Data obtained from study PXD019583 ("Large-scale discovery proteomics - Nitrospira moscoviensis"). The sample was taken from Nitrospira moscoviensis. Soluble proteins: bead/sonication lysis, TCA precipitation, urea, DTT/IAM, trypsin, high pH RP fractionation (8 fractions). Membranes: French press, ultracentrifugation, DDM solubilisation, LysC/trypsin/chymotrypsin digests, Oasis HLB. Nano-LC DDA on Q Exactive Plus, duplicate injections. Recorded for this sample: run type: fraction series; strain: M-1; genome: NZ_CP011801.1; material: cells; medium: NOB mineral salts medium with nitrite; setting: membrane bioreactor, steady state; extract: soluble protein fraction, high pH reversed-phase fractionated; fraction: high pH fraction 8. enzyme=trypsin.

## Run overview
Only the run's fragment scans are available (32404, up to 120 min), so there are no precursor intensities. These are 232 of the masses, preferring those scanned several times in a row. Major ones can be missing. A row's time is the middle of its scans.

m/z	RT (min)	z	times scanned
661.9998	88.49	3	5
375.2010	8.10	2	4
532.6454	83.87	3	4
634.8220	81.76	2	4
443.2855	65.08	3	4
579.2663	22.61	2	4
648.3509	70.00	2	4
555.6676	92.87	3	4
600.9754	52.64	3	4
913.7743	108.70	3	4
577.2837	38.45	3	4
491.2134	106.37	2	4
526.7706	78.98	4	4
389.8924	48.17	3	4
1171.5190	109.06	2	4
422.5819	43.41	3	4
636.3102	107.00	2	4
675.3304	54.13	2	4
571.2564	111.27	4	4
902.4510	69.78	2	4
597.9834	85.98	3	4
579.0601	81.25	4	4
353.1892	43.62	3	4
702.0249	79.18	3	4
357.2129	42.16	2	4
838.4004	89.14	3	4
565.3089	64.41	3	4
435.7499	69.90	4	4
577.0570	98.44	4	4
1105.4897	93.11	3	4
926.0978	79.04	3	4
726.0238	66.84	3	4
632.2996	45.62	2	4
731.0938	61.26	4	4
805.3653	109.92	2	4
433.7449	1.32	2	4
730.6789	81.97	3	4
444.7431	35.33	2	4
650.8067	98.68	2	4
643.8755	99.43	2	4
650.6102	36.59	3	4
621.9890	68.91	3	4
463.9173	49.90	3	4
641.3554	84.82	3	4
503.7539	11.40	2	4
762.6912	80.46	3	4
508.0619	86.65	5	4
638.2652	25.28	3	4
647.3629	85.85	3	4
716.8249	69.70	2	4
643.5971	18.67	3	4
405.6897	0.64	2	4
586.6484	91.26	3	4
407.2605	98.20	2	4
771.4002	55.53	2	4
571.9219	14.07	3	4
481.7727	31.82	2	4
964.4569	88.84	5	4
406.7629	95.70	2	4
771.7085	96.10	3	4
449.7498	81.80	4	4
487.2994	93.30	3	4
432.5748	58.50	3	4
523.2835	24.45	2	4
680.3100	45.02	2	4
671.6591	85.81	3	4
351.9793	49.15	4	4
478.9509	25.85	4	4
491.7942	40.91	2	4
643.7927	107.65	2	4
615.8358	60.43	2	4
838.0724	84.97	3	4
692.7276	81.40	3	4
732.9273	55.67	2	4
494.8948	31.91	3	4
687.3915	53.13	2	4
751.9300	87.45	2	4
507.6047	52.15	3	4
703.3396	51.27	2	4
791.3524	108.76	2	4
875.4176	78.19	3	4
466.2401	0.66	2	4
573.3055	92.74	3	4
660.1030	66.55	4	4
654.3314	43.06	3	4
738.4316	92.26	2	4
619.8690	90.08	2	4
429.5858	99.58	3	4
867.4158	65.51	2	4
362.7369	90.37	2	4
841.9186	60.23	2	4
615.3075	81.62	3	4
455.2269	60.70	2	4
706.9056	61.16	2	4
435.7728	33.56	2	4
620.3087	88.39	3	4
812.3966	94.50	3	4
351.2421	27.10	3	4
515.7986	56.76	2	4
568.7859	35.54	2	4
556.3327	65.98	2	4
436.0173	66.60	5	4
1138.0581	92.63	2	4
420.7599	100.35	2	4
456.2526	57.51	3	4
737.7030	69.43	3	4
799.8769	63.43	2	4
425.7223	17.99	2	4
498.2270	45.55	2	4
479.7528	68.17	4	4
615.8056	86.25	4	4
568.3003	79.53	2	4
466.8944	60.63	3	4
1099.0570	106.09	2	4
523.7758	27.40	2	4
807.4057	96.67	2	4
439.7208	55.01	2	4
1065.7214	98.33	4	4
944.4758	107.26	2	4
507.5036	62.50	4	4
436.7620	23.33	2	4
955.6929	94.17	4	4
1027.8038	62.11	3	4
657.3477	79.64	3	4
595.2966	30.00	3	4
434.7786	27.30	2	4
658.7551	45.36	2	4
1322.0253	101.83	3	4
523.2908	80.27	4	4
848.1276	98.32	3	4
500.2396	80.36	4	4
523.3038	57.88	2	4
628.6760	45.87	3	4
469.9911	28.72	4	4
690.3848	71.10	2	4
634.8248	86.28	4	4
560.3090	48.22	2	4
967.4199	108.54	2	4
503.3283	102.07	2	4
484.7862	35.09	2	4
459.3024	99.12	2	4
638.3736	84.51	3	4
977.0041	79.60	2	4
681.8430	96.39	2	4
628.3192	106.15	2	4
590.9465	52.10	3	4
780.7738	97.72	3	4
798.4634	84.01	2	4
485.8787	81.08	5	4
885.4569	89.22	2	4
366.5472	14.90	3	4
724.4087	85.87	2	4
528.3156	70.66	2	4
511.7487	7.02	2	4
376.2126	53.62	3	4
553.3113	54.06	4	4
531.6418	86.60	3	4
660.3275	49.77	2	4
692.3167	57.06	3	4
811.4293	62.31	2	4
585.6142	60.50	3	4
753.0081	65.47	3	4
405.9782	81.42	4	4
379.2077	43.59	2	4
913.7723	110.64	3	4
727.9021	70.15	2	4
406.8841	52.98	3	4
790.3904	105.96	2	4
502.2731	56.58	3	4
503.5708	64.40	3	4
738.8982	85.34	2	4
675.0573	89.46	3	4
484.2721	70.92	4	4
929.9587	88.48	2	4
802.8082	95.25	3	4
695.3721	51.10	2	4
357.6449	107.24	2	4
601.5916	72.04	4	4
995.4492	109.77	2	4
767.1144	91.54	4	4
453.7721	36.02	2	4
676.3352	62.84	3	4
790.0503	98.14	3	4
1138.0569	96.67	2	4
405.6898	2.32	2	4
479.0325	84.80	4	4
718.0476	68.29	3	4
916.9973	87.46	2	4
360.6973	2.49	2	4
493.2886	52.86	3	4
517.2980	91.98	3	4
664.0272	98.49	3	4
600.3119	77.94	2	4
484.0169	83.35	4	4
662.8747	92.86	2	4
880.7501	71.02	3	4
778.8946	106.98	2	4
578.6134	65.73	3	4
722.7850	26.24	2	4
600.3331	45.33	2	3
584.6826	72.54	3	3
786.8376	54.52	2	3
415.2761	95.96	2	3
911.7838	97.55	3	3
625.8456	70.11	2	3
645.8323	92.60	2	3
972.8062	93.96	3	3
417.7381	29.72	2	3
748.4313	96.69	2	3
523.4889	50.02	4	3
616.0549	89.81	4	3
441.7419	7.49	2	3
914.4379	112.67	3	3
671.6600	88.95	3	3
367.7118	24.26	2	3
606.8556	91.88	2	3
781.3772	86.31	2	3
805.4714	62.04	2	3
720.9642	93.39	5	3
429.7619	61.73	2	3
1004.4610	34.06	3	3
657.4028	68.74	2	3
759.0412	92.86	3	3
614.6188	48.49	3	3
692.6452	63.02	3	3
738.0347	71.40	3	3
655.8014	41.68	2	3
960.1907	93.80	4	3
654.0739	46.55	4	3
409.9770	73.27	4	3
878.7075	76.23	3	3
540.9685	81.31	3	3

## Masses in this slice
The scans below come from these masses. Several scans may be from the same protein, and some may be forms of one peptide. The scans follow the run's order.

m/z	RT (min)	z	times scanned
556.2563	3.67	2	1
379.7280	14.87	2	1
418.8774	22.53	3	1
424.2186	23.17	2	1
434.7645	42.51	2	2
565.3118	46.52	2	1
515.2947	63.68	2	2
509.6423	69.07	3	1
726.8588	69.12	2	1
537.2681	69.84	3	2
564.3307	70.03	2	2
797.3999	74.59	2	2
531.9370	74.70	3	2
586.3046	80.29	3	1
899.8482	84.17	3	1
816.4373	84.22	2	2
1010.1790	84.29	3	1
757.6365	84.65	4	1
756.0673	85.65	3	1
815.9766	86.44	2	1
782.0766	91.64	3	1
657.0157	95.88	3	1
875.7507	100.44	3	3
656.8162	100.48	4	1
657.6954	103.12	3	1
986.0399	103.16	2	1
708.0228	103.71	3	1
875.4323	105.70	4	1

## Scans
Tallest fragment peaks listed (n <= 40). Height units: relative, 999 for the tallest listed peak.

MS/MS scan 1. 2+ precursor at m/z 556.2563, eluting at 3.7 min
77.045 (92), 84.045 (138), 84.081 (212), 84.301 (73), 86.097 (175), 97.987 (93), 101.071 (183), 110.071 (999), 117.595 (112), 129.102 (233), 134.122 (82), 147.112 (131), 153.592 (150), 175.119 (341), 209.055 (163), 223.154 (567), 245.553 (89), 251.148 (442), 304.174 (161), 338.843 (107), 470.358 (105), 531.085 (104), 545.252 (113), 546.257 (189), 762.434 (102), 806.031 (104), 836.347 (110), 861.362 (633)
Assigned peaks: y1 +R 175.119, y4 +QQD 546.257, y7 +AED 861.362, b2 +HL 251.148, b3-H2O 304.174, a2 223.154, immonium E-H2O 84.045, immonium L/I 86.097, immonium Q 101.071, immonium H 110.071
Match: HLAEDQQDR - 0.35; something else - 0.65
Source protein: protein-glutamate O-methyltransferase (NITMOv2_3903, A0A0K2GH53), if the peptide is right

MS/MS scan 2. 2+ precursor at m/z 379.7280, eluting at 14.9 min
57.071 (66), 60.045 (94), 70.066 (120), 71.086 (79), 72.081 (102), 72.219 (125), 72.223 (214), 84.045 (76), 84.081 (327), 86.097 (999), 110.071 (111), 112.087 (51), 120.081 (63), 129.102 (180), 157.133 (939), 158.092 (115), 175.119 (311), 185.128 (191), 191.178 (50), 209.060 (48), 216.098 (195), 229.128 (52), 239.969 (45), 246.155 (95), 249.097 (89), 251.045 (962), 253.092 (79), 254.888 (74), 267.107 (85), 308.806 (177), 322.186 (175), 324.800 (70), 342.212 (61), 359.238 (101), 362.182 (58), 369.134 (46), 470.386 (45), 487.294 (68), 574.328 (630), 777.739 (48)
Assigned peaks: y1 +R 175.119, y2 +A 246.155, y3 +L 359.238, y4 +Q 487.294, y5 +S 574.328, b2 +AI 185.128, y1-NH3 158.092, y2-NH3 229.128, y3-NH3 342.212, a2 157.133, int. SQ 216.098, immonium S 60.045, immonium Q-NH3 84.045, immonium L/I 86.097, immonium R-NH3 112.087
Match: AISQLAR - 0.99
Source protein: Serine acetyltransferase (cysE, A0A0K2GG70)

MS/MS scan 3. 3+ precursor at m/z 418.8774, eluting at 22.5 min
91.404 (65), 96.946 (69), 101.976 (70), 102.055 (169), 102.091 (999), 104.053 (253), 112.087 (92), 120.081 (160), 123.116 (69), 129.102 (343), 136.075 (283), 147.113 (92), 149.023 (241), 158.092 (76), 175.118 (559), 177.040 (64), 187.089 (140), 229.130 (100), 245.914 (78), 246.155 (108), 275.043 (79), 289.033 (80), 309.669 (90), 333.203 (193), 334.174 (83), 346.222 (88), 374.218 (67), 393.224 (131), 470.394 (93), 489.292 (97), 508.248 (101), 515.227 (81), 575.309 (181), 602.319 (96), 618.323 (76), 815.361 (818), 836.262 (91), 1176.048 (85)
Assigned peaks: y1 +R 175.118, y2 +A 246.155, y3 +F 393.224, y4 +D 508.248, b4 489.292, b5++ +E 309.669, y1-NH3 158.092, y2-NH3 229.130, a3 333.203, immonium E 102.055, immonium R-NH3 112.087, immonium F 120.081
Match: RGFKEEDFAR - 0.99
Source protein: D-arabinose 5-phosphate isomerase (kdsD, A0A0K2GFH1)

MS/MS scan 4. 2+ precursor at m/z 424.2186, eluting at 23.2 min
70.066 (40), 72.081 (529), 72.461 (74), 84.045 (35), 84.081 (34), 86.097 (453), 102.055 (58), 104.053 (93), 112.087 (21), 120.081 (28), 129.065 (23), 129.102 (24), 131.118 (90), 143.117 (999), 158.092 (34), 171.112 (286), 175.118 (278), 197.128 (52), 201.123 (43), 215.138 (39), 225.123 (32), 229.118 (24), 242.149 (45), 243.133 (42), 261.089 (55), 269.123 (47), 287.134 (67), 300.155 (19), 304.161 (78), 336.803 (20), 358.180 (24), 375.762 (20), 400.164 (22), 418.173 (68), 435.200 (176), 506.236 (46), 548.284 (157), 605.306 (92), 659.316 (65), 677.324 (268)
Assigned peaks: y1 +R 175.118, y2 +E 304.161, y3 +M 435.200, y4 +I 548.284, y5 +E 677.324, b2 +AV 171.112, b3 +E 300.155, y1-NH3 158.092, y2-NH3 287.134, y3-NH3 418.173, y5-H2O 659.316, a2 143.117, int. VE-CO 201.123, int. EI-CO 215.138, int. EI-H2O 225.123, int. VE 229.118, int. EI 243.133, int. ME 261.089, immonium V 72.081, immonium E-H2O 84.045, immonium L/I 86.097, immonium E 102.055, immonium M 104.053, immonium R-NH3 112.087
Match: AVEIMER - 0.99
Source protein: D-arabinose 5-phosphate isomerase (kdsD, A0A0K2GFH1)

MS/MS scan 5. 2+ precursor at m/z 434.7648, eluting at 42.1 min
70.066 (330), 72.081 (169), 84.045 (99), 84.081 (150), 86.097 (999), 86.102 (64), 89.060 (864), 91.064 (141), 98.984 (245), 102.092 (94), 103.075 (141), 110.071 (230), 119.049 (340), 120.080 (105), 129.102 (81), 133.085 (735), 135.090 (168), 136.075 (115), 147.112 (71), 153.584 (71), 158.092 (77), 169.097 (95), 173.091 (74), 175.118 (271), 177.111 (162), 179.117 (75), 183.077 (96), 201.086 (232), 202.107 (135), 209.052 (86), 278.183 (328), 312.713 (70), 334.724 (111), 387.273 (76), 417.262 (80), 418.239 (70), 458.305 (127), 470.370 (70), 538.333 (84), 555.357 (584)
Assigned peaks: y1 +R 175.118, y3 +VL 387.273, y4 +A 458.305, y5 +P 555.357, y5++ 278.183, y6++ +L 334.724, b2 +EA 201.086, y1-NH3 158.092, y5-NH3 538.333, b2-H2O 183.077, a2 173.091, int. PA 169.097, immonium P 70.066, immonium V 72.081, immonium E-H2O 84.045, immonium L/I 86.097
Match: EALPAVLR - 0.99
Source protein: protein-glutamate O-methyltransferase (NITMOv2_3903, A0A0K2GH53)

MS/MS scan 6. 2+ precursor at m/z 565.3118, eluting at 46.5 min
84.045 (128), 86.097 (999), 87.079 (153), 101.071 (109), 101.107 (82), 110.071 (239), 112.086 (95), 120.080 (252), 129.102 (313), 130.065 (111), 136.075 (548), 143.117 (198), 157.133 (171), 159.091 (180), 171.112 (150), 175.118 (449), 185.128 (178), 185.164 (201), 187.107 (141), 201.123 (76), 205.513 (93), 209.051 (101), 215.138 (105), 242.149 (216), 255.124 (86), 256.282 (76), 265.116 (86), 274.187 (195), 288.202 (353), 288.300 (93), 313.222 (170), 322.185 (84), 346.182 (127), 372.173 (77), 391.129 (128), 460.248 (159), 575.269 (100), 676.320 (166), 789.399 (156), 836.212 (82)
Assigned peaks: y1 +R 175.118, y2 +L 288.202, y4 +GD 460.248, y5 +D 575.269, y6 +T 676.320, y7 +I 789.399, b2 +LA 185.128, b3 +G 242.149, a2 157.133, immonium L/I 86.097, immonium R-NH3 112.086
Match: LAGVITDGDLR - 0.99
Source protein: D-arabinose 5-phosphate isomerase (kdsD, A0A0K2GFH1)

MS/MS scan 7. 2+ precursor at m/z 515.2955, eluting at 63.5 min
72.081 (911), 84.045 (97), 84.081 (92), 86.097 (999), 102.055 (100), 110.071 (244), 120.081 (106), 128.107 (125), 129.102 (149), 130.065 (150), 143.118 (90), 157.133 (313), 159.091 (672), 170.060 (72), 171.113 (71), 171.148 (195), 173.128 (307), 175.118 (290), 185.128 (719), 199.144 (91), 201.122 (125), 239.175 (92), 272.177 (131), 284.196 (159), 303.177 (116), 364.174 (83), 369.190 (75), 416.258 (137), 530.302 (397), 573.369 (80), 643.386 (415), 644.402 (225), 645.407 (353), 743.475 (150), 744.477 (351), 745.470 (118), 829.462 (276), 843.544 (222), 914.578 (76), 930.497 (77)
Assigned peaks: y1 +R 175.118, y3 +AG 303.177, y4 +L 416.258, y5 +N 530.302, y6 +L 643.386, y7 +W 829.462, b2 +VT 201.122, b3-H2O 369.190, a2 173.128, immonium V 72.081, immonium L/I 86.097, immonium W 159.091
Match: VTWLNLAGR - 0.99
Source protein: protein-glutamate O-methyltransferase (NITMOv2_3903, A0A0K2GH53)
Likely interfering peptide: IAVVATLLAR/2 at m/z 513.84, with b2 185.128, b3 284.196, y5 573.369, y6 644.402, y7 743.475

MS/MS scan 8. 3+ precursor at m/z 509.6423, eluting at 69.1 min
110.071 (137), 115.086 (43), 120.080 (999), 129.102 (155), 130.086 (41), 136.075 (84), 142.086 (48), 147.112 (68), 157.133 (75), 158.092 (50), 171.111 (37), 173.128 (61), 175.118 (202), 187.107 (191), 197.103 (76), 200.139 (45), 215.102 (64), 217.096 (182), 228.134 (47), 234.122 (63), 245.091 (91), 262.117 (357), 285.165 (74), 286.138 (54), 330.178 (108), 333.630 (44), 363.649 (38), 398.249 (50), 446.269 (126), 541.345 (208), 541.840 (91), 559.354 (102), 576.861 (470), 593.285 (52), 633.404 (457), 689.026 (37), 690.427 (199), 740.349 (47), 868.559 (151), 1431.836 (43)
Assigned peaks: y1 +R 175.118, y4 +SLA 446.269, y5 +L 559.354, y8 +PVI 868.559, y10++ +GR 541.345, y11++ +A 576.861, y12++ +I 633.404, y13++ +N 690.427, b2 +FN 262.117, y1-NH3 158.092, b2-NH3 245.091, a2 234.122, int. NI-CO 200.139, int. NI 228.134, int. AGR 285.165, int. IAGR 398.249, immonium F 120.080
Match: FNIAGRPVILSLAR - 0.99
Source protein: Glycosyl transferase family 1 domain-containing protein (NITMOv2_3507, A0A0K2GGE1)

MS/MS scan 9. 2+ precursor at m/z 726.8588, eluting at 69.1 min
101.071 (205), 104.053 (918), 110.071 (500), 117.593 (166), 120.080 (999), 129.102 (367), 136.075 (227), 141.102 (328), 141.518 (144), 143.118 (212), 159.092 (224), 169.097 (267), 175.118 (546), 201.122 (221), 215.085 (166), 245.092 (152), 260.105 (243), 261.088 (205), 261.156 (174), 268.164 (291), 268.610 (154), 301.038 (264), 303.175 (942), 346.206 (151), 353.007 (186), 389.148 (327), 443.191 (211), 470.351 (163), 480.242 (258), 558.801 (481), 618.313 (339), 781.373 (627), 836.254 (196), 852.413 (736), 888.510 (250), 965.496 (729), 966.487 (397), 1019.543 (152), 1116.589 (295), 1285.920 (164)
Assigned peaks: y1 +R 175.118, y3 +GA 303.175, y6 +SID 618.313, y7 +Y 781.373, y8 +A 852.413, y9 +L 965.496, b3 +AGM 260.105, b4 +E 389.148, a2 101.071, int. SI 201.122, int. ME 261.088, immonium M 104.053, immonium Y 136.075
Match: AGMEVLAYSIDGAR - 0.99
Source protein: VWFA domain-containing protein (NITMOv2_4068, A0A0K2GIM2)

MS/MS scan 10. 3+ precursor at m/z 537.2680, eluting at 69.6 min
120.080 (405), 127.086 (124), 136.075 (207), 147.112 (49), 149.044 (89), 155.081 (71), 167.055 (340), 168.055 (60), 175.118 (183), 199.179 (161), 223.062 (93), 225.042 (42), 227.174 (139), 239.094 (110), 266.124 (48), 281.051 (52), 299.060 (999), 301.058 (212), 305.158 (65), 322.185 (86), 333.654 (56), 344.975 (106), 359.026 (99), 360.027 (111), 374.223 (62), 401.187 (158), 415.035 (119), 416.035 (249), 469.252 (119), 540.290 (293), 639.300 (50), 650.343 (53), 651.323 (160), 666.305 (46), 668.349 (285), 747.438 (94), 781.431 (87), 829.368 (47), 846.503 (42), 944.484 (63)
Assigned peaks: y1 +R 175.118, y2 +F 322.185, y3 +F 469.252, y4 +A 540.290, y5 +Q 668.349, y6 +L 781.431, y7 +Y 944.484, b2 +GP 155.081, b4 +M[Oxidation]V 401.187, b6 +HQ 666.305, b6++ 333.654, b7 +Y 829.368, y2-NH3 305.158, y5-NH3 651.323, a2 127.086, int. HQ 266.124, immonium F 120.080, immonium Y 136.075
Match: GPM[Oxidation]VHQYLQAFFR - 0.99
Source protein: Iron-sulfur cluster carrier protein (mrp, A0A0K2GD16)

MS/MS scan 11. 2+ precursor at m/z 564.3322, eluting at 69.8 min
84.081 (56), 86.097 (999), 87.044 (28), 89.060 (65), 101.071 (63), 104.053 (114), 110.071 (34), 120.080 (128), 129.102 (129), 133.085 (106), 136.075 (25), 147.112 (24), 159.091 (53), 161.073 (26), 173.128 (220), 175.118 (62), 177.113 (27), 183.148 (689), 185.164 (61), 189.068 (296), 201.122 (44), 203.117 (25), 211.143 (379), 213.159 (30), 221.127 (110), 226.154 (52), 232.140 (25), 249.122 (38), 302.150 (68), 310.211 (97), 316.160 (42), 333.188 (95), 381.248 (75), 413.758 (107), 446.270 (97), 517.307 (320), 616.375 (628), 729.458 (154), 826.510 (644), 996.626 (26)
Assigned peaks: y1 +R 175.118, y2 +G 232.140, y3 +T 333.188, y4 +L 446.270, y5 +A 517.307, y6 +V 616.375, y7 +I 729.458, y8 +P 826.510, y8++ 413.758, b2 +MG 189.068, b3 +I 302.150, y3-NH3 316.160, a2 161.073, int. IP-CO 183.148, int. IV-CO 185.164, int. IP 211.143, int. IV 213.159, int. PIV 310.211, int. GIPI 381.248, immonium L/I 86.097, immonium M 104.053
Match: MGIPIVALTGR - 0.99
Source protein: D-arabinose 5-phosphate isomerase (kdsD, A0A0K2GFH1)

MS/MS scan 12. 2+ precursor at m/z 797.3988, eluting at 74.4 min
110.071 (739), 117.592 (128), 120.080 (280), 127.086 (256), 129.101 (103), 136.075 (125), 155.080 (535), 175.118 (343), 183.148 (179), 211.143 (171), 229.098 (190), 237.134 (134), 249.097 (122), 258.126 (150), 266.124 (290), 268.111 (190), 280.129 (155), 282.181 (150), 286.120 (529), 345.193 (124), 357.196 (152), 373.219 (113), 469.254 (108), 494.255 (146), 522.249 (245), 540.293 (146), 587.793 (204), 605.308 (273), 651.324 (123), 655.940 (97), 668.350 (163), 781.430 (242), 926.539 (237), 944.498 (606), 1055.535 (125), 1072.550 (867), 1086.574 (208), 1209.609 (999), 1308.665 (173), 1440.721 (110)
Against scan 10, the neutral mass is about 16.00 Da lighter. The peaks in common include that scan's b2, y1, y3, y4, y5, y6 and y7.
Assigned peaks: y1 +R 175.118, y3 +FF 469.254, y4 +A 540.293, y5 +Q 668.350, y6 +L 781.430, y7 +Y 944.498, y8 +Q 1072.550, y9 +H 1209.609, y9++ 605.308, y10 +V 1308.665, b2 +GP 155.080, b3 +M 286.120, b5 +VH 522.249, y5-NH3 651.324, y8-NH3 1055.535, b3-H2O 268.111, a2 127.086, a3 258.126, a5 494.255, int. PM 229.098, int. VH 237.134, int. HQ 266.124, immonium H 110.071, immonium F 120.080, immonium Y 136.075
Match: GPMVHQYLQAFFR - 0.99
Source protein: Iron-sulfur cluster carrier protein (mrp, A0A0K2GD16)

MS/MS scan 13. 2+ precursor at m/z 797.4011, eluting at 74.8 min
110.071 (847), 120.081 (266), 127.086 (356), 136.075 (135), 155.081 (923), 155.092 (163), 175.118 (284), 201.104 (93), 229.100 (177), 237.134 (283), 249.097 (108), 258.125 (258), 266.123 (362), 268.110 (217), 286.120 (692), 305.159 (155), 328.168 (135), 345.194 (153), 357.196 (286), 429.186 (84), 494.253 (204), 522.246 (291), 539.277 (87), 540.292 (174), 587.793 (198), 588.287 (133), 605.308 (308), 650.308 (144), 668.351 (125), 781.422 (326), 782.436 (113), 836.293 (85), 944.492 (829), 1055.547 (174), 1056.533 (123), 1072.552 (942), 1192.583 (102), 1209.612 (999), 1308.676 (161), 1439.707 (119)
Same precursor as scan 12 and at about the same time. Recurring here: that scan's y4, y5, y6, y7, y8, y9, y9++ and y10.
Assigned peaks: y1 +R 175.118, y4 +AFF 540.292, y5 +Q 668.351, y6 +L 781.422, y7 +Y 944.492, y8 +Q 1072.552, y9 +H 1209.612, y9++ 605.308, y10 +V 1308.676, y11 +M 1439.707, b2 +GP 155.081, b3 +M 286.120, b5 +VH 522.246, b6 +Q 650.308, y2-NH3 305.159, y9-NH3 1192.583, b3-H2O 268.110, a2 127.086, a3 258.125, a5 494.253, int. PM-CO 201.104, int. PM 229.100, int. VH 237.134, int. HQ 266.123, int. PMV 328.168, int. HQY 429.186, immonium H 110.071, immonium F 120.081, immonium Y 136.075
Match: GPMVHQYLQAFFR - 0.99
Source protein: Iron-sulfur cluster carrier protein (mrp, A0A0K2GD16)

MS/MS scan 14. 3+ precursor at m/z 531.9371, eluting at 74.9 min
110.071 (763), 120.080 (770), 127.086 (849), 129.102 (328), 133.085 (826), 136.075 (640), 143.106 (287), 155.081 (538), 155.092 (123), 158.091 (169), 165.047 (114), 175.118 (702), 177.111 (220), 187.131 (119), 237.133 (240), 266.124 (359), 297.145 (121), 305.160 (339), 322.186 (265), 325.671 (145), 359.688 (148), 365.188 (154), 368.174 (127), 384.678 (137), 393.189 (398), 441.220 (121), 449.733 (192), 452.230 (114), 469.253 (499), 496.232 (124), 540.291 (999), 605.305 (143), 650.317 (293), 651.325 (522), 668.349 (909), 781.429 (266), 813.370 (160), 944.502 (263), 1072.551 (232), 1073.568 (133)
The same neutral mass as scan 13, at another charge and at about the same time. Recurring here: that scan's b2, y1, y4, y5, y6, y7, y8 and y9++.
Assigned peaks: y1 +R 175.118, y2 +F 322.186, y3 +F 469.253, y4 +A 540.291, y5 +Q 668.349, y6 +L 781.429, y7 +Y 944.502, y8 +Q 1072.551, y9++ +H 605.305, b2 +GP 155.081, b7 813.370, y1-NH3 158.091, y2-NH3 305.160, y3-NH3 452.230, y5-NH3 651.325, a2 127.086, int. VH 237.133, int. HQ 266.124, int. MVH 368.174, int. MVHQ 496.232, immonium H 110.071, immonium F 120.080, immonium Y 136.075
Match: GPMVHQYLQAFFR - 0.99
Source protein: Iron-sulfur cluster carrier protein (mrp, A0A0K2GD16)

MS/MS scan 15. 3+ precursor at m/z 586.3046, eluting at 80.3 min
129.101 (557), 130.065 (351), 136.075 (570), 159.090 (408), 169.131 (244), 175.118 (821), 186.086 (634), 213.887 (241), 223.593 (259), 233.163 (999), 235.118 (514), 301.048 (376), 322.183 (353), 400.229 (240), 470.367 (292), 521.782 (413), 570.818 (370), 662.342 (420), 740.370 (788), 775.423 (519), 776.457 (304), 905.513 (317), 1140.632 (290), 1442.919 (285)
Assigned peaks: y1 +R 175.118, y2 +F 322.183, y6 776.457, y8++ +HE 521.782, a2 233.163
Match: FLQDNPHELDLLFR - 0.90
Source protein: protein-glutamate O-methyltransferase (NITMOv2_3903, A0A0K2GH53)

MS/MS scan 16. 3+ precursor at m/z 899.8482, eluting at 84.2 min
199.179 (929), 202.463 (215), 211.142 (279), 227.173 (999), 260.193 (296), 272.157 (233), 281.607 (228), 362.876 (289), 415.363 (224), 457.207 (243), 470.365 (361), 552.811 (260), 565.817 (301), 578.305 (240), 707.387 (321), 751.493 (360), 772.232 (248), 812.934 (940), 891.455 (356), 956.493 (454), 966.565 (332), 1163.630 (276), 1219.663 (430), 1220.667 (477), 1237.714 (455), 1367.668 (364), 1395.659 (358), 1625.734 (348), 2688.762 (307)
Assigned peaks: y2 +LK 260.193, y8 966.565, y11 +SAL 1237.714, b2 +IL 227.173, b13 1219.663, y11-NH3 1220.667, b12-H2O++ 565.817, a2 199.179, int. ITG 272.157
Match: ILITGAHGQLGSALQSALSQHQLILK - 0.60; something else - 0.40
Source protein: dTDP-4-dehydrorhamnose reductase (rfbD, A0A0K2GG00), if the peptide is right

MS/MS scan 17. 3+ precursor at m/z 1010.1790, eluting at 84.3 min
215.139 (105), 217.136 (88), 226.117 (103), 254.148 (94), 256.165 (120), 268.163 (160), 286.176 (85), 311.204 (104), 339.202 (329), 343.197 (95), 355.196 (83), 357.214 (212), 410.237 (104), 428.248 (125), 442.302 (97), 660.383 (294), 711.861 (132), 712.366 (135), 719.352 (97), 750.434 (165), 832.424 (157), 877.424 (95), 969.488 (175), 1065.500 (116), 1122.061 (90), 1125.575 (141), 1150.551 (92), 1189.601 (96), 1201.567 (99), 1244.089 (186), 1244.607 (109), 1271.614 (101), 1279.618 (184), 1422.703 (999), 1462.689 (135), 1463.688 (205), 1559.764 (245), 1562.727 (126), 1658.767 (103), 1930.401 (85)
Assigned peaks: y6 660.383, y8 +GD 832.424, y9 +H 969.488, y11 +GV 1125.575, y14 +PAE 1422.703, y14++ 711.861, y15 +H 1559.764, y24++ 1244.089, y25++ +A 1279.618, b3 +IAA 256.165, b4 +T 357.214, b4-H2O 339.202, int. TL 215.139, int. ATL-H2O 268.163, int. ATL 286.176, y14++ isotope 712.366
Match: IAATLASTGTSSFFLHPAEGVHGDLGMLAR as its M+1 isotope - 0.90
Source protein: D-arabinose 5-phosphate isomerase (kdsD, A0A0K2GFH1)

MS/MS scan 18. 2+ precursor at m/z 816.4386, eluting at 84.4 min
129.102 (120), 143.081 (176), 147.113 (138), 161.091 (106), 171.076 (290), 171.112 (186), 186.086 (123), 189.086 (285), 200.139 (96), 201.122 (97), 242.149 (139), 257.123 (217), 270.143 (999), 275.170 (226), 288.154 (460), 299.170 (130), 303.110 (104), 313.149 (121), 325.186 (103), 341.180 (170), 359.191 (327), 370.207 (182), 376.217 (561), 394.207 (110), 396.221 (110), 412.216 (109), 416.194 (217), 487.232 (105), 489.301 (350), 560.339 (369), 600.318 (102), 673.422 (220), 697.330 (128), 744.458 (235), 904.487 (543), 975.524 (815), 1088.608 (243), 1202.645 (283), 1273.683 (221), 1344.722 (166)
Assigned peaks: y1 +K 147.113, y3 +GA 275.170, y4 +T 376.217, y5 +L 489.301, y6 +A 560.339, y7 +L 673.422, y8 +A 744.458, y9 +C[Carbamidomethyl] 904.487, y10 +A 975.524, y11 +L 1088.608, y12 +N 1202.645, y13 +A 1273.683, y14 +A 1344.722, b2 +ST 189.086, b3 +V 288.154, b4 +A 359.191, y1-H2O 129.102, y2-H2O 200.139, y2-NH3 201.122, b2-H2O 171.076, b3-H2O 270.143, b4-H2O 341.180, b5-H2O 412.216, a2 161.091, int. AA 143.081, int. VA 171.112, int. AN 186.086, int. VAA 242.149, int. AAN 257.123, int. ANL 299.170, int. AC[Carbamidomethyl]A 303.110, int. AANL 370.207, int. LAC[Carbamidomethyl]A 416.194
Match: STVAANLAC[Carbamidomethyl]ALALTGAK - 0.99
Source protein: Iron-sulfur cluster carrier protein (mrp, A0A0K2GD16)

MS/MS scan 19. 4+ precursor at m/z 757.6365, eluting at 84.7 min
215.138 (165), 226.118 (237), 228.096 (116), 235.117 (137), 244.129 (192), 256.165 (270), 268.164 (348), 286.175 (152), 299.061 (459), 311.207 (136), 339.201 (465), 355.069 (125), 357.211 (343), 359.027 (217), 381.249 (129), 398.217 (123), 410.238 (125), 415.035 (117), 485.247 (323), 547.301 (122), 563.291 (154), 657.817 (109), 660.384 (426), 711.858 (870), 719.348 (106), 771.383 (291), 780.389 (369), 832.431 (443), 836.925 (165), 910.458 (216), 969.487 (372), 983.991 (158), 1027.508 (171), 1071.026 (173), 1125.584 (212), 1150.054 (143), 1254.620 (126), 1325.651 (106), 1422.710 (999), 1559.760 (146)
Assigned peaks: y5 547.301, y6 +L 660.384, y8 +GD 832.431, y9 +H 969.487, y9++ 485.247, y11 +GV 1125.584, y11++ 563.291, y12 +E 1254.620, y13 +A 1325.651, y14 +P 1422.710, y14++ 711.858, y15 +H 1559.760, y15++ 780.389, y16++ +L 836.925, y17++ +F 910.458, y18++ +F 983.991, y19++ +S 1027.508, y20++ +S 1071.026, y22++ +GT 1150.054, b3 +IAA 256.165, b4 +T 357.211, y15-H2O++ 771.383, b4-H2O 339.201, int. TL 215.138, int. AAT-H2O 226.118, int. HP 235.117, int. AAT 244.129, int. ATL-H2O 268.164, int. ATL 286.175, int. FLH 398.217
Match: IAATLASTGTSSFFLHPAEGVHGDLGMLAR - 0.99
Source protein: D-arabinose 5-phosphate isomerase (kdsD, A0A0K2GFH1)

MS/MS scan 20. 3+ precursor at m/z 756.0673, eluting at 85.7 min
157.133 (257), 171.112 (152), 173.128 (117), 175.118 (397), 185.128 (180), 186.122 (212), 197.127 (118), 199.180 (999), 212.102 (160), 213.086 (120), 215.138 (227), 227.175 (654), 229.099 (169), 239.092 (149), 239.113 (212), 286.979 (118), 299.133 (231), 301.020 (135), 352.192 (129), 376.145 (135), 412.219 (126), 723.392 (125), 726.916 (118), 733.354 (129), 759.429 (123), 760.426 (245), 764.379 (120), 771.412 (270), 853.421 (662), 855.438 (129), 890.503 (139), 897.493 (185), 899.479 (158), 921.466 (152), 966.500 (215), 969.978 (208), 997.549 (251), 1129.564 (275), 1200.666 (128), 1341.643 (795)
Assigned peaks: y1 +R 175.118, y7 853.421, y8 +I 966.500, y9 +Y 1129.564, y11 +PD 1341.643, b2 +LI 227.175, a2 199.180, int. LG 171.112, int. GK 186.122, int. IT-H2O 197.127, int. PN 212.102, int. PD 213.086, int. IT 215.138, int. PNS 299.133, int. PNSL 412.219
Match: LITPNSLGKPDYIGTMEFLR as its M+1 isotope - 0.60; LITPN[Deamidated]SLGKPDYIGTMEFLR - 0.30
Source protein: VWFA domain-containing protein (NITMOv2_4068, A0A0K2GIM2)

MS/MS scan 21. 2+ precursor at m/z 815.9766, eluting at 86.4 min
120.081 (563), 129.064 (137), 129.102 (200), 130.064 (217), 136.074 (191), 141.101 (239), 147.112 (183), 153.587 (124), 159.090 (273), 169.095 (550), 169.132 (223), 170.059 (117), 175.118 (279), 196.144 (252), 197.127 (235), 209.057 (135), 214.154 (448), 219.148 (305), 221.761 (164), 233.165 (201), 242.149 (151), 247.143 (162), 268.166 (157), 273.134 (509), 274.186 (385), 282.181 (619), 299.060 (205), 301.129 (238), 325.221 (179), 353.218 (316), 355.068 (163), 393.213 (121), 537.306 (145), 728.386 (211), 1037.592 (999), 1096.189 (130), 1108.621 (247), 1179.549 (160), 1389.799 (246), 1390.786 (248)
Assigned peaks: y1 +R 175.118, y2 +V 274.186, y6 728.386, y9 +PVL 1037.592, y10 +A 1108.621, y13 +PAL 1389.799, b2 +QI 242.149, b4-NH3 393.213, a2 214.154, int. APV 268.166, int. IPA 282.181, int. PALA 353.218
Match: QIPALAPVLPLEDVR - 0.90
Source protein: VWFA domain-containing protein (NITMOv2_4068, A0A0K2GIM2)

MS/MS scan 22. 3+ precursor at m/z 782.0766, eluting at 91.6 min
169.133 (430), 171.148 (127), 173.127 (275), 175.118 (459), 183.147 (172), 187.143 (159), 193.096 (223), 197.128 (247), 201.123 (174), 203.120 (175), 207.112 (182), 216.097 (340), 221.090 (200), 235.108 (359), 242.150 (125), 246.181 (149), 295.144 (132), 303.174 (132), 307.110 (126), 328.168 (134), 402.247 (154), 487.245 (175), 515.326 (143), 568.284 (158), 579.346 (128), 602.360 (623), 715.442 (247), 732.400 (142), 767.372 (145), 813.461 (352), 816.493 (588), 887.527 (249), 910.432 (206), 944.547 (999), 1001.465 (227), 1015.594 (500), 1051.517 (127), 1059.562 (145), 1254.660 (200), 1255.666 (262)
Assigned peaks: y1 +R 175.118, y2 +Q 303.174, y3 +V 402.247, y4 +L 515.326, y5 +S 602.360, y6 +I 715.442, y7 +T 816.493, y8 +A 887.527, y9 +G 944.547, y10 +A 1015.594, b6 767.372, b8 +YA 1001.465, int. LS-CO 173.127, int. LS 201.123, int. YA-CO 207.112, int. SQ 216.097, int. YA 235.108
Match: YNKDFVYALSQAGATISLVQR - 0.99
Source protein: Glycosyl transferase family 1 domain-containing protein (NITMOv2_3507, A0A0K2GGE1)

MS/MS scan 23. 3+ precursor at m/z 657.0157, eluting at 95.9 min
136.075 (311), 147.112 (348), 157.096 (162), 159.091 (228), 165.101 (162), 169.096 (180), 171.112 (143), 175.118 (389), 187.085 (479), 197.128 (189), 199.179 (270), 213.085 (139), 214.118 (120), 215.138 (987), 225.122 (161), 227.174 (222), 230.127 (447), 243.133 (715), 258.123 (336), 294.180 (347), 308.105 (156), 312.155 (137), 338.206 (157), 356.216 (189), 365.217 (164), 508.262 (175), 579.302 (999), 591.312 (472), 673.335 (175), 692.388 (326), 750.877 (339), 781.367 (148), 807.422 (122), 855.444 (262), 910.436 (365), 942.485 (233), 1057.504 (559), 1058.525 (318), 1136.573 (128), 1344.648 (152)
Assigned peaks: y1 +K 147.112, y2 +F 294.180, y3 +A 365.217, y5 +PE 591.312, y11 1344.648, y13++ +GV 750.877, y14++ +I 807.422, b2 +EL 243.133, b3 +L 356.216, y15-NH3++ 855.444, b2-H2O 225.122, b3-H2O 338.206, a2 215.138
Match: ELLIGVTSFFRDPEAFK - 0.99
Source protein: protein-glutamate O-methyltransferase (NITMOv2_3903, A0A0K2GH53)

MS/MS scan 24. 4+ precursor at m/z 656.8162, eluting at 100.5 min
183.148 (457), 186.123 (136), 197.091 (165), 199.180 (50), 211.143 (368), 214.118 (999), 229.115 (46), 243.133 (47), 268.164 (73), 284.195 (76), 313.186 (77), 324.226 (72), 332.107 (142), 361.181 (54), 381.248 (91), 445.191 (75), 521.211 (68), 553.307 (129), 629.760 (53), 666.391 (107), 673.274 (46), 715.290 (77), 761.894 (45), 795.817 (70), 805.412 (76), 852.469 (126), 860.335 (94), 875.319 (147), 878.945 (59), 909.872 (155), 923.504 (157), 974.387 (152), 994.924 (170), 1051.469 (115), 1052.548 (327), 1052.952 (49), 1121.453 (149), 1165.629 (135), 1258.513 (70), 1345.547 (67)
Assigned peaks: y3 +GER 361.181, y4 +C[Carbamidomethyl] 521.211, y6 +GH 715.290, y7 +C[Carbamidomethyl] 875.319, y8 +V 974.387, y9 +F 1121.453, y10 +H 1258.513, y10++ 629.760, y11 +S 1345.547, y11++ 673.274, y13++ +NM 795.817, y14++ +E 860.335, y15++ +V 909.872, y17++ +GI 994.924, y18++ +L 1051.469, b2 +VN 214.118, b3 +V 313.186, b2-NH3 197.091, a2 186.123, int. PL-CO 183.148, int. PL 211.143, int. VE 229.115, int. LLG 284.195, int. PLL 324.226, int. PLLG 381.248
Match: VNVPLLGIVENMSHFVC[Carbamidomethyl]GHC[Carbamidomethyl]GER - 0.99
Source protein: Iron-sulfur cluster carrier protein (mrp, A0A0K2GD16)

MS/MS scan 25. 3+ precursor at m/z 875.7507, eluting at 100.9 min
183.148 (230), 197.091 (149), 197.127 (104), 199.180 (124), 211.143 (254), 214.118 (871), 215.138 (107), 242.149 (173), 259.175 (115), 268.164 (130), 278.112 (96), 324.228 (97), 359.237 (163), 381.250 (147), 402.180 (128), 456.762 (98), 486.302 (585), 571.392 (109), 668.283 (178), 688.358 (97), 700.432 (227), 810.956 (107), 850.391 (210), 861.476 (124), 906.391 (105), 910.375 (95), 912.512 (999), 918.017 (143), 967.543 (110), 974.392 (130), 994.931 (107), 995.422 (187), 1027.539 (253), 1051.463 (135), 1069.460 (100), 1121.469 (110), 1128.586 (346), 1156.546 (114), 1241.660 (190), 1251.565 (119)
Assigned peaks: y8 974.392, y9 +F 1121.469, y17++ 994.931, y18++ +L 1051.463, y20++ +PL 1156.546, b2 +VN 214.118, b2-NH3 197.091, int. PLL 324.228, int. PLLG 381.250
Match: VNVPLLGIVENMSHFVC[Carbamidomethyl]GHC[Carbamidomethyl]GER as its M+1 isotope - 0.90
Source protein: Iron-sulfur cluster carrier protein (mrp, A0A0K2GD16)

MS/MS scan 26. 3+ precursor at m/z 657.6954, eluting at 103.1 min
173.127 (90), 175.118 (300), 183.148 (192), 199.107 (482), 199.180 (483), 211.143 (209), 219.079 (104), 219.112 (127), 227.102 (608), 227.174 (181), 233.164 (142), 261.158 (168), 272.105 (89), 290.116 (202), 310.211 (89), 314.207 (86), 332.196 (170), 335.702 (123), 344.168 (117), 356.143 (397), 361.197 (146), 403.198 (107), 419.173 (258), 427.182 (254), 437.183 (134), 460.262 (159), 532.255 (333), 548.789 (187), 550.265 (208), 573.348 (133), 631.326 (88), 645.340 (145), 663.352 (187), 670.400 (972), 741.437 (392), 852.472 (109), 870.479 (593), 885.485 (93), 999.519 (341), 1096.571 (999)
Assigned peaks: y1 +R 175.118, y2 +W 361.197, y3 +V 460.262, y4 +L 573.348, y5 +P 670.400, y5++ 335.702, y6 +A 741.437, y7 +E 870.479, y8 +E 999.519, y9 +P 1096.571, y9++ 548.789, b2 +LI 227.174, b3 +S 314.207, b6 +MAF 663.352, y2-NH3 344.168, y7-H2O 852.472, b6-H2O 645.340, a2 199.180, int. PL-CO 183.148, int. PE-CO 199.107, int. PL 211.143, int. SM 219.079, int. AF 219.112, int. PE 227.102, int. FL-CO 233.164, int. FL 261.158, int. SMA-H2O 272.105, int. SMA 290.116, int. LVP 310.211, int. AFL 332.196, int. PEE 356.143, int. ISMA 403.198, int. PEEA 427.182, int. SMAF 437.183
Match: LISMAFLVPEEAPLVWR - 0.99
Source protein: Iron-sulfur cluster carrier protein (mrp, A0A0K2GD16)

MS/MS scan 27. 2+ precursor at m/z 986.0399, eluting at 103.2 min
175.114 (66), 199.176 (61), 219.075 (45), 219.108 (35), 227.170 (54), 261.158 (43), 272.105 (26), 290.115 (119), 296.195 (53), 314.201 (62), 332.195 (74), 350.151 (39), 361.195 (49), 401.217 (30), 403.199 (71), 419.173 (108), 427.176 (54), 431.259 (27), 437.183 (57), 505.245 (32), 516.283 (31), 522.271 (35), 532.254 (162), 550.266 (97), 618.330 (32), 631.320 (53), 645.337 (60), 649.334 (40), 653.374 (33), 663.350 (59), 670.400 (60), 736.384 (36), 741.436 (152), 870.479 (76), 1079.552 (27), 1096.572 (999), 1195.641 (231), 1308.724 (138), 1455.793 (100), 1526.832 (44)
Same neutral mass as scan 26, in a different charge state and at about the same time. Recurring here: that scan's b6, y2, y5, y6, y7 and y9.
Assigned peaks: y2 +WR 361.195, y5 +PLV 670.400, y6 +A 741.436, y7 +E 870.479, y9 +PE 1096.572, y10 +V 1195.641, y11 +L 1308.724, y12 +F 1455.793, y13 +A 1526.832, b5 516.283, b6 +F 663.350, y5-NH3 653.374, y9-NH3 1079.552, b3-H2O 296.195, b6-H2O 645.337, int. FL 261.158, int. SMA-H2O 272.105, int. SMA 290.115, int. AFL 332.195, int. MAF 350.151, int. ISMA 403.199, int. SMAF 437.183
Match: LISMAFLVPEEAPLVWR - 0.99
Source protein: Iron-sulfur cluster carrier protein (mrp, A0A0K2GD16)

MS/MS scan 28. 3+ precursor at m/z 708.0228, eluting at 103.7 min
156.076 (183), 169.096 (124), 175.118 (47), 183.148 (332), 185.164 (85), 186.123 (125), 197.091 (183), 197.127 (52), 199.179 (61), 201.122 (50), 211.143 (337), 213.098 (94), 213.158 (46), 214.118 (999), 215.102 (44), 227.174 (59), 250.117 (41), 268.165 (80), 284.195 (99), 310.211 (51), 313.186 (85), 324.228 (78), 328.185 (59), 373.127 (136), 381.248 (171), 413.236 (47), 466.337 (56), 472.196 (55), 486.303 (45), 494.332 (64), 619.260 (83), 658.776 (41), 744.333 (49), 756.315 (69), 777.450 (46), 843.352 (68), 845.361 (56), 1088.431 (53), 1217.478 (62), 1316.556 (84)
Compared with scan 24, this peptide measures about 502.19 Da lighter. The peaks in common include scan 24's b2 and b3. Shifted by that mass: scan 24's y6 to 213.098 (y2 here), y7 to 373.127 (y3 here), y8 to 472.196 (y4 here), y9 to 619.260 (y5 here), y10 to 756.315 (y6 here).
Assigned peaks: y1 +H 156.076, y2 +G 213.098, y3 +C[Carbamidomethyl] 373.127, y4 +V 472.196, y5 +F 619.260, y6 +H 756.315, y7 +S 843.352, y9 +NM 1088.431, y10 +E 1217.478, y11 +V 1316.556, y11++ 658.776, b2 +VN 214.118, b3 +V 313.186, b2-NH3 197.091, a2 186.123, int. PL-CO 183.148, int. IV-CO 185.164, int. VP 197.127, int. LL-CO 199.179, int. PL 211.143, int. IV 213.158, int. LL 227.174, int. LLG 284.195, int. VPL 310.211, int. PLL 324.228, int. PLLG 381.248, int. PLLGI 494.332
Match: VNVPLLGIVENMSHFVC[Carbamidomethyl]GH - 0.99
Source protein: Iron-sulfur cluster carrier protein (mrp, A0A0K2GD16)

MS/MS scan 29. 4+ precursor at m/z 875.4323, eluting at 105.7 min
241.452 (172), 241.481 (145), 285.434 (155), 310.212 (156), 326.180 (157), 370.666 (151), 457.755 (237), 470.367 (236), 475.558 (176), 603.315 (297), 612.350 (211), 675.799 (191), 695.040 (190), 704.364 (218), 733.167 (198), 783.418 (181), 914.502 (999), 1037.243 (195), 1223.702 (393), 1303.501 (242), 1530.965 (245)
Assigned peaks: y6 603.315, y7 +T 704.364, y9 +PI 914.502, y9++ 457.755, y12 +PVL 1223.702, y12++ 612.350, b11 1303.501, int. PVL 310.212
Match: GDC[Carbamidomethyl]TWHEFAQAIVQ[Deamidated]EMGLTVPVLPITTAQAGR as its M+1 isotope - 0.35; GDC[Carbamidomethyl]TWHEFAQAIVQEMGLTVPVLPITTAQAGR as its M+2 isotope - 0.20; something else - 0.45
Source protein: dTDP-4-dehydrorhamnose reductase (rfbD, A0A0K2GG00), if the peptide is right

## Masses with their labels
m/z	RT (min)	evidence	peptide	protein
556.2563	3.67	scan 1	HLAEDQQDR (only a guess)	protein-glutamate O-methyltransferase (A0A0K2GH53), if the peptide is right
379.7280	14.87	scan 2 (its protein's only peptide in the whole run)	AISQLAR	cysE (rests on one peptide)
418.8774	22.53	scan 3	RGFKEEDFAR	kdsD
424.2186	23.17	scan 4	AVEIMER	kdsD
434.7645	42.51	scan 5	EALPAVLR	protein-glutamate O-methyltransferase (A0A0K2GH53)
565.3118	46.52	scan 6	LAGVITDGDLR	kdsD
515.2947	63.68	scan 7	VTWLNLAGR	protein-glutamate O-methyltransferase (A0A0K2GH53)
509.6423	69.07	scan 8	FNIAGRPVILSLAR	Glycosyl transferase family 1 domain-containing protein (A0A0K2GGE1)
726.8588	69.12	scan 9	AGMEVLAYSIDGAR	VWFA domain-containing protein (A0A0K2GIM2)
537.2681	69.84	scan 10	GPM[Oxidation]VHQYLQAFFR	mrp
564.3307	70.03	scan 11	MGIPIVALTGR	kdsD
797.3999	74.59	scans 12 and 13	GPMVHQYLQAFFR	mrp
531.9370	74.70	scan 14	GPMVHQYLQAFFR	mrp
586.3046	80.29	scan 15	FLQDNPHELDLLFR	protein-glutamate O-methyltransferase (A0A0K2GH53)
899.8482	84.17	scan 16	ILITGAHGQLGSALQSALSQHQLILK (uncertain)	rfbD, if the peptide is right
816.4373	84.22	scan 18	STVAANLAC[Carbamidomethyl]ALALTGAK	mrp
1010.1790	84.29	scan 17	IAATLASTGTSSFFLHPAEGVHGDLGMLAR as its M+1 isotope	kdsD
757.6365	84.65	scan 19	IAATLASTGTSSFFLHPAEGVHGDLGMLAR	kdsD
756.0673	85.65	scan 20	LITPNSLGKPDYIGTMEFLR as its M+1 isotope (uncertain)	VWFA domain-containing protein (A0A0K2GIM2)
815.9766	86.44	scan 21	QIPALAPVLPLEDVR	VWFA domain-containing protein (A0A0K2GIM2)
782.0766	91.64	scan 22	YNKDFVYALSQAGATISLVQR	Glycosyl transferase family 1 domain-containing protein (A0A0K2GGE1)
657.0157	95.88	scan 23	ELLIGVTSFFRDPEAFK	protein-glutamate O-methyltransferase (A0A0K2GH53)
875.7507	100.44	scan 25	VNVPLLGIVENMSHFVC[Carbamidomethyl]GHC[Carbamidomethyl]GER as its M+1 isotope	mrp
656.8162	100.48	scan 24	VNVPLLGIVENMSHFVC[Carbamidomethyl]GHC[Carbamidomethyl]GER	mrp
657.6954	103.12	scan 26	LISMAFLVPEEAPLVWR	mrp
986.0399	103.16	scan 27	LISMAFLVPEEAPLVWR	mrp
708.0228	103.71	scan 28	VNVPLLGIVENMSHFVC[Carbamidomethyl]GH	mrp
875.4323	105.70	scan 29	GDC[Carbamidomethyl]TWHEFAQAIVQ[Deamidated]EMGLTVPVLPITTAQAGR as its M+1 isotope (only a guess)	rfbD, if the peptide is right

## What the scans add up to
- Scans 3, 4, 6, 11, 17 and 19: 5 peptides of D-arabinose 5-phosphate isomerase (kdsD, A0A0K2GFH1). These scans cover residues 80-109, 135-145, 195-204, 262-272 and 306-312 of its 342 residues.
- Scans 5, 7, 15 and 23: 4 peptides of protein-glutamate O-methyltransferase (NITMOv2_3903, A0A0K2GH53). These scans cover residues 287-317, 321-328 and 968-976 of its 1116 residues. Scan 1 may belong here too.
- Scans 8 and 22: 2 peptides of Glycosyl transferase family 1 domain-containing protein (NITMOv2_3507, A0A0K2GGE1). These scans cover residues 19-39 and 162-175 of its 359 residues.
- Scans 9, 20 and 21: 3 peptides of VWFA domain-containing protein (NITMOv2_4068, A0A0K2GIM2). These scans cover residues 176-190, 199-218 and 318-331 of its 1006 residues.
- Scans 10, 12, 13, 14, 18, 24, 25, 26, 27 and 28: 5 peptides of Iron-sulfur cluster carrier protein (mrp, A0A0K2GD16). These scans cover residues 38-54, 94-123 and 181-203 of its 290 residues.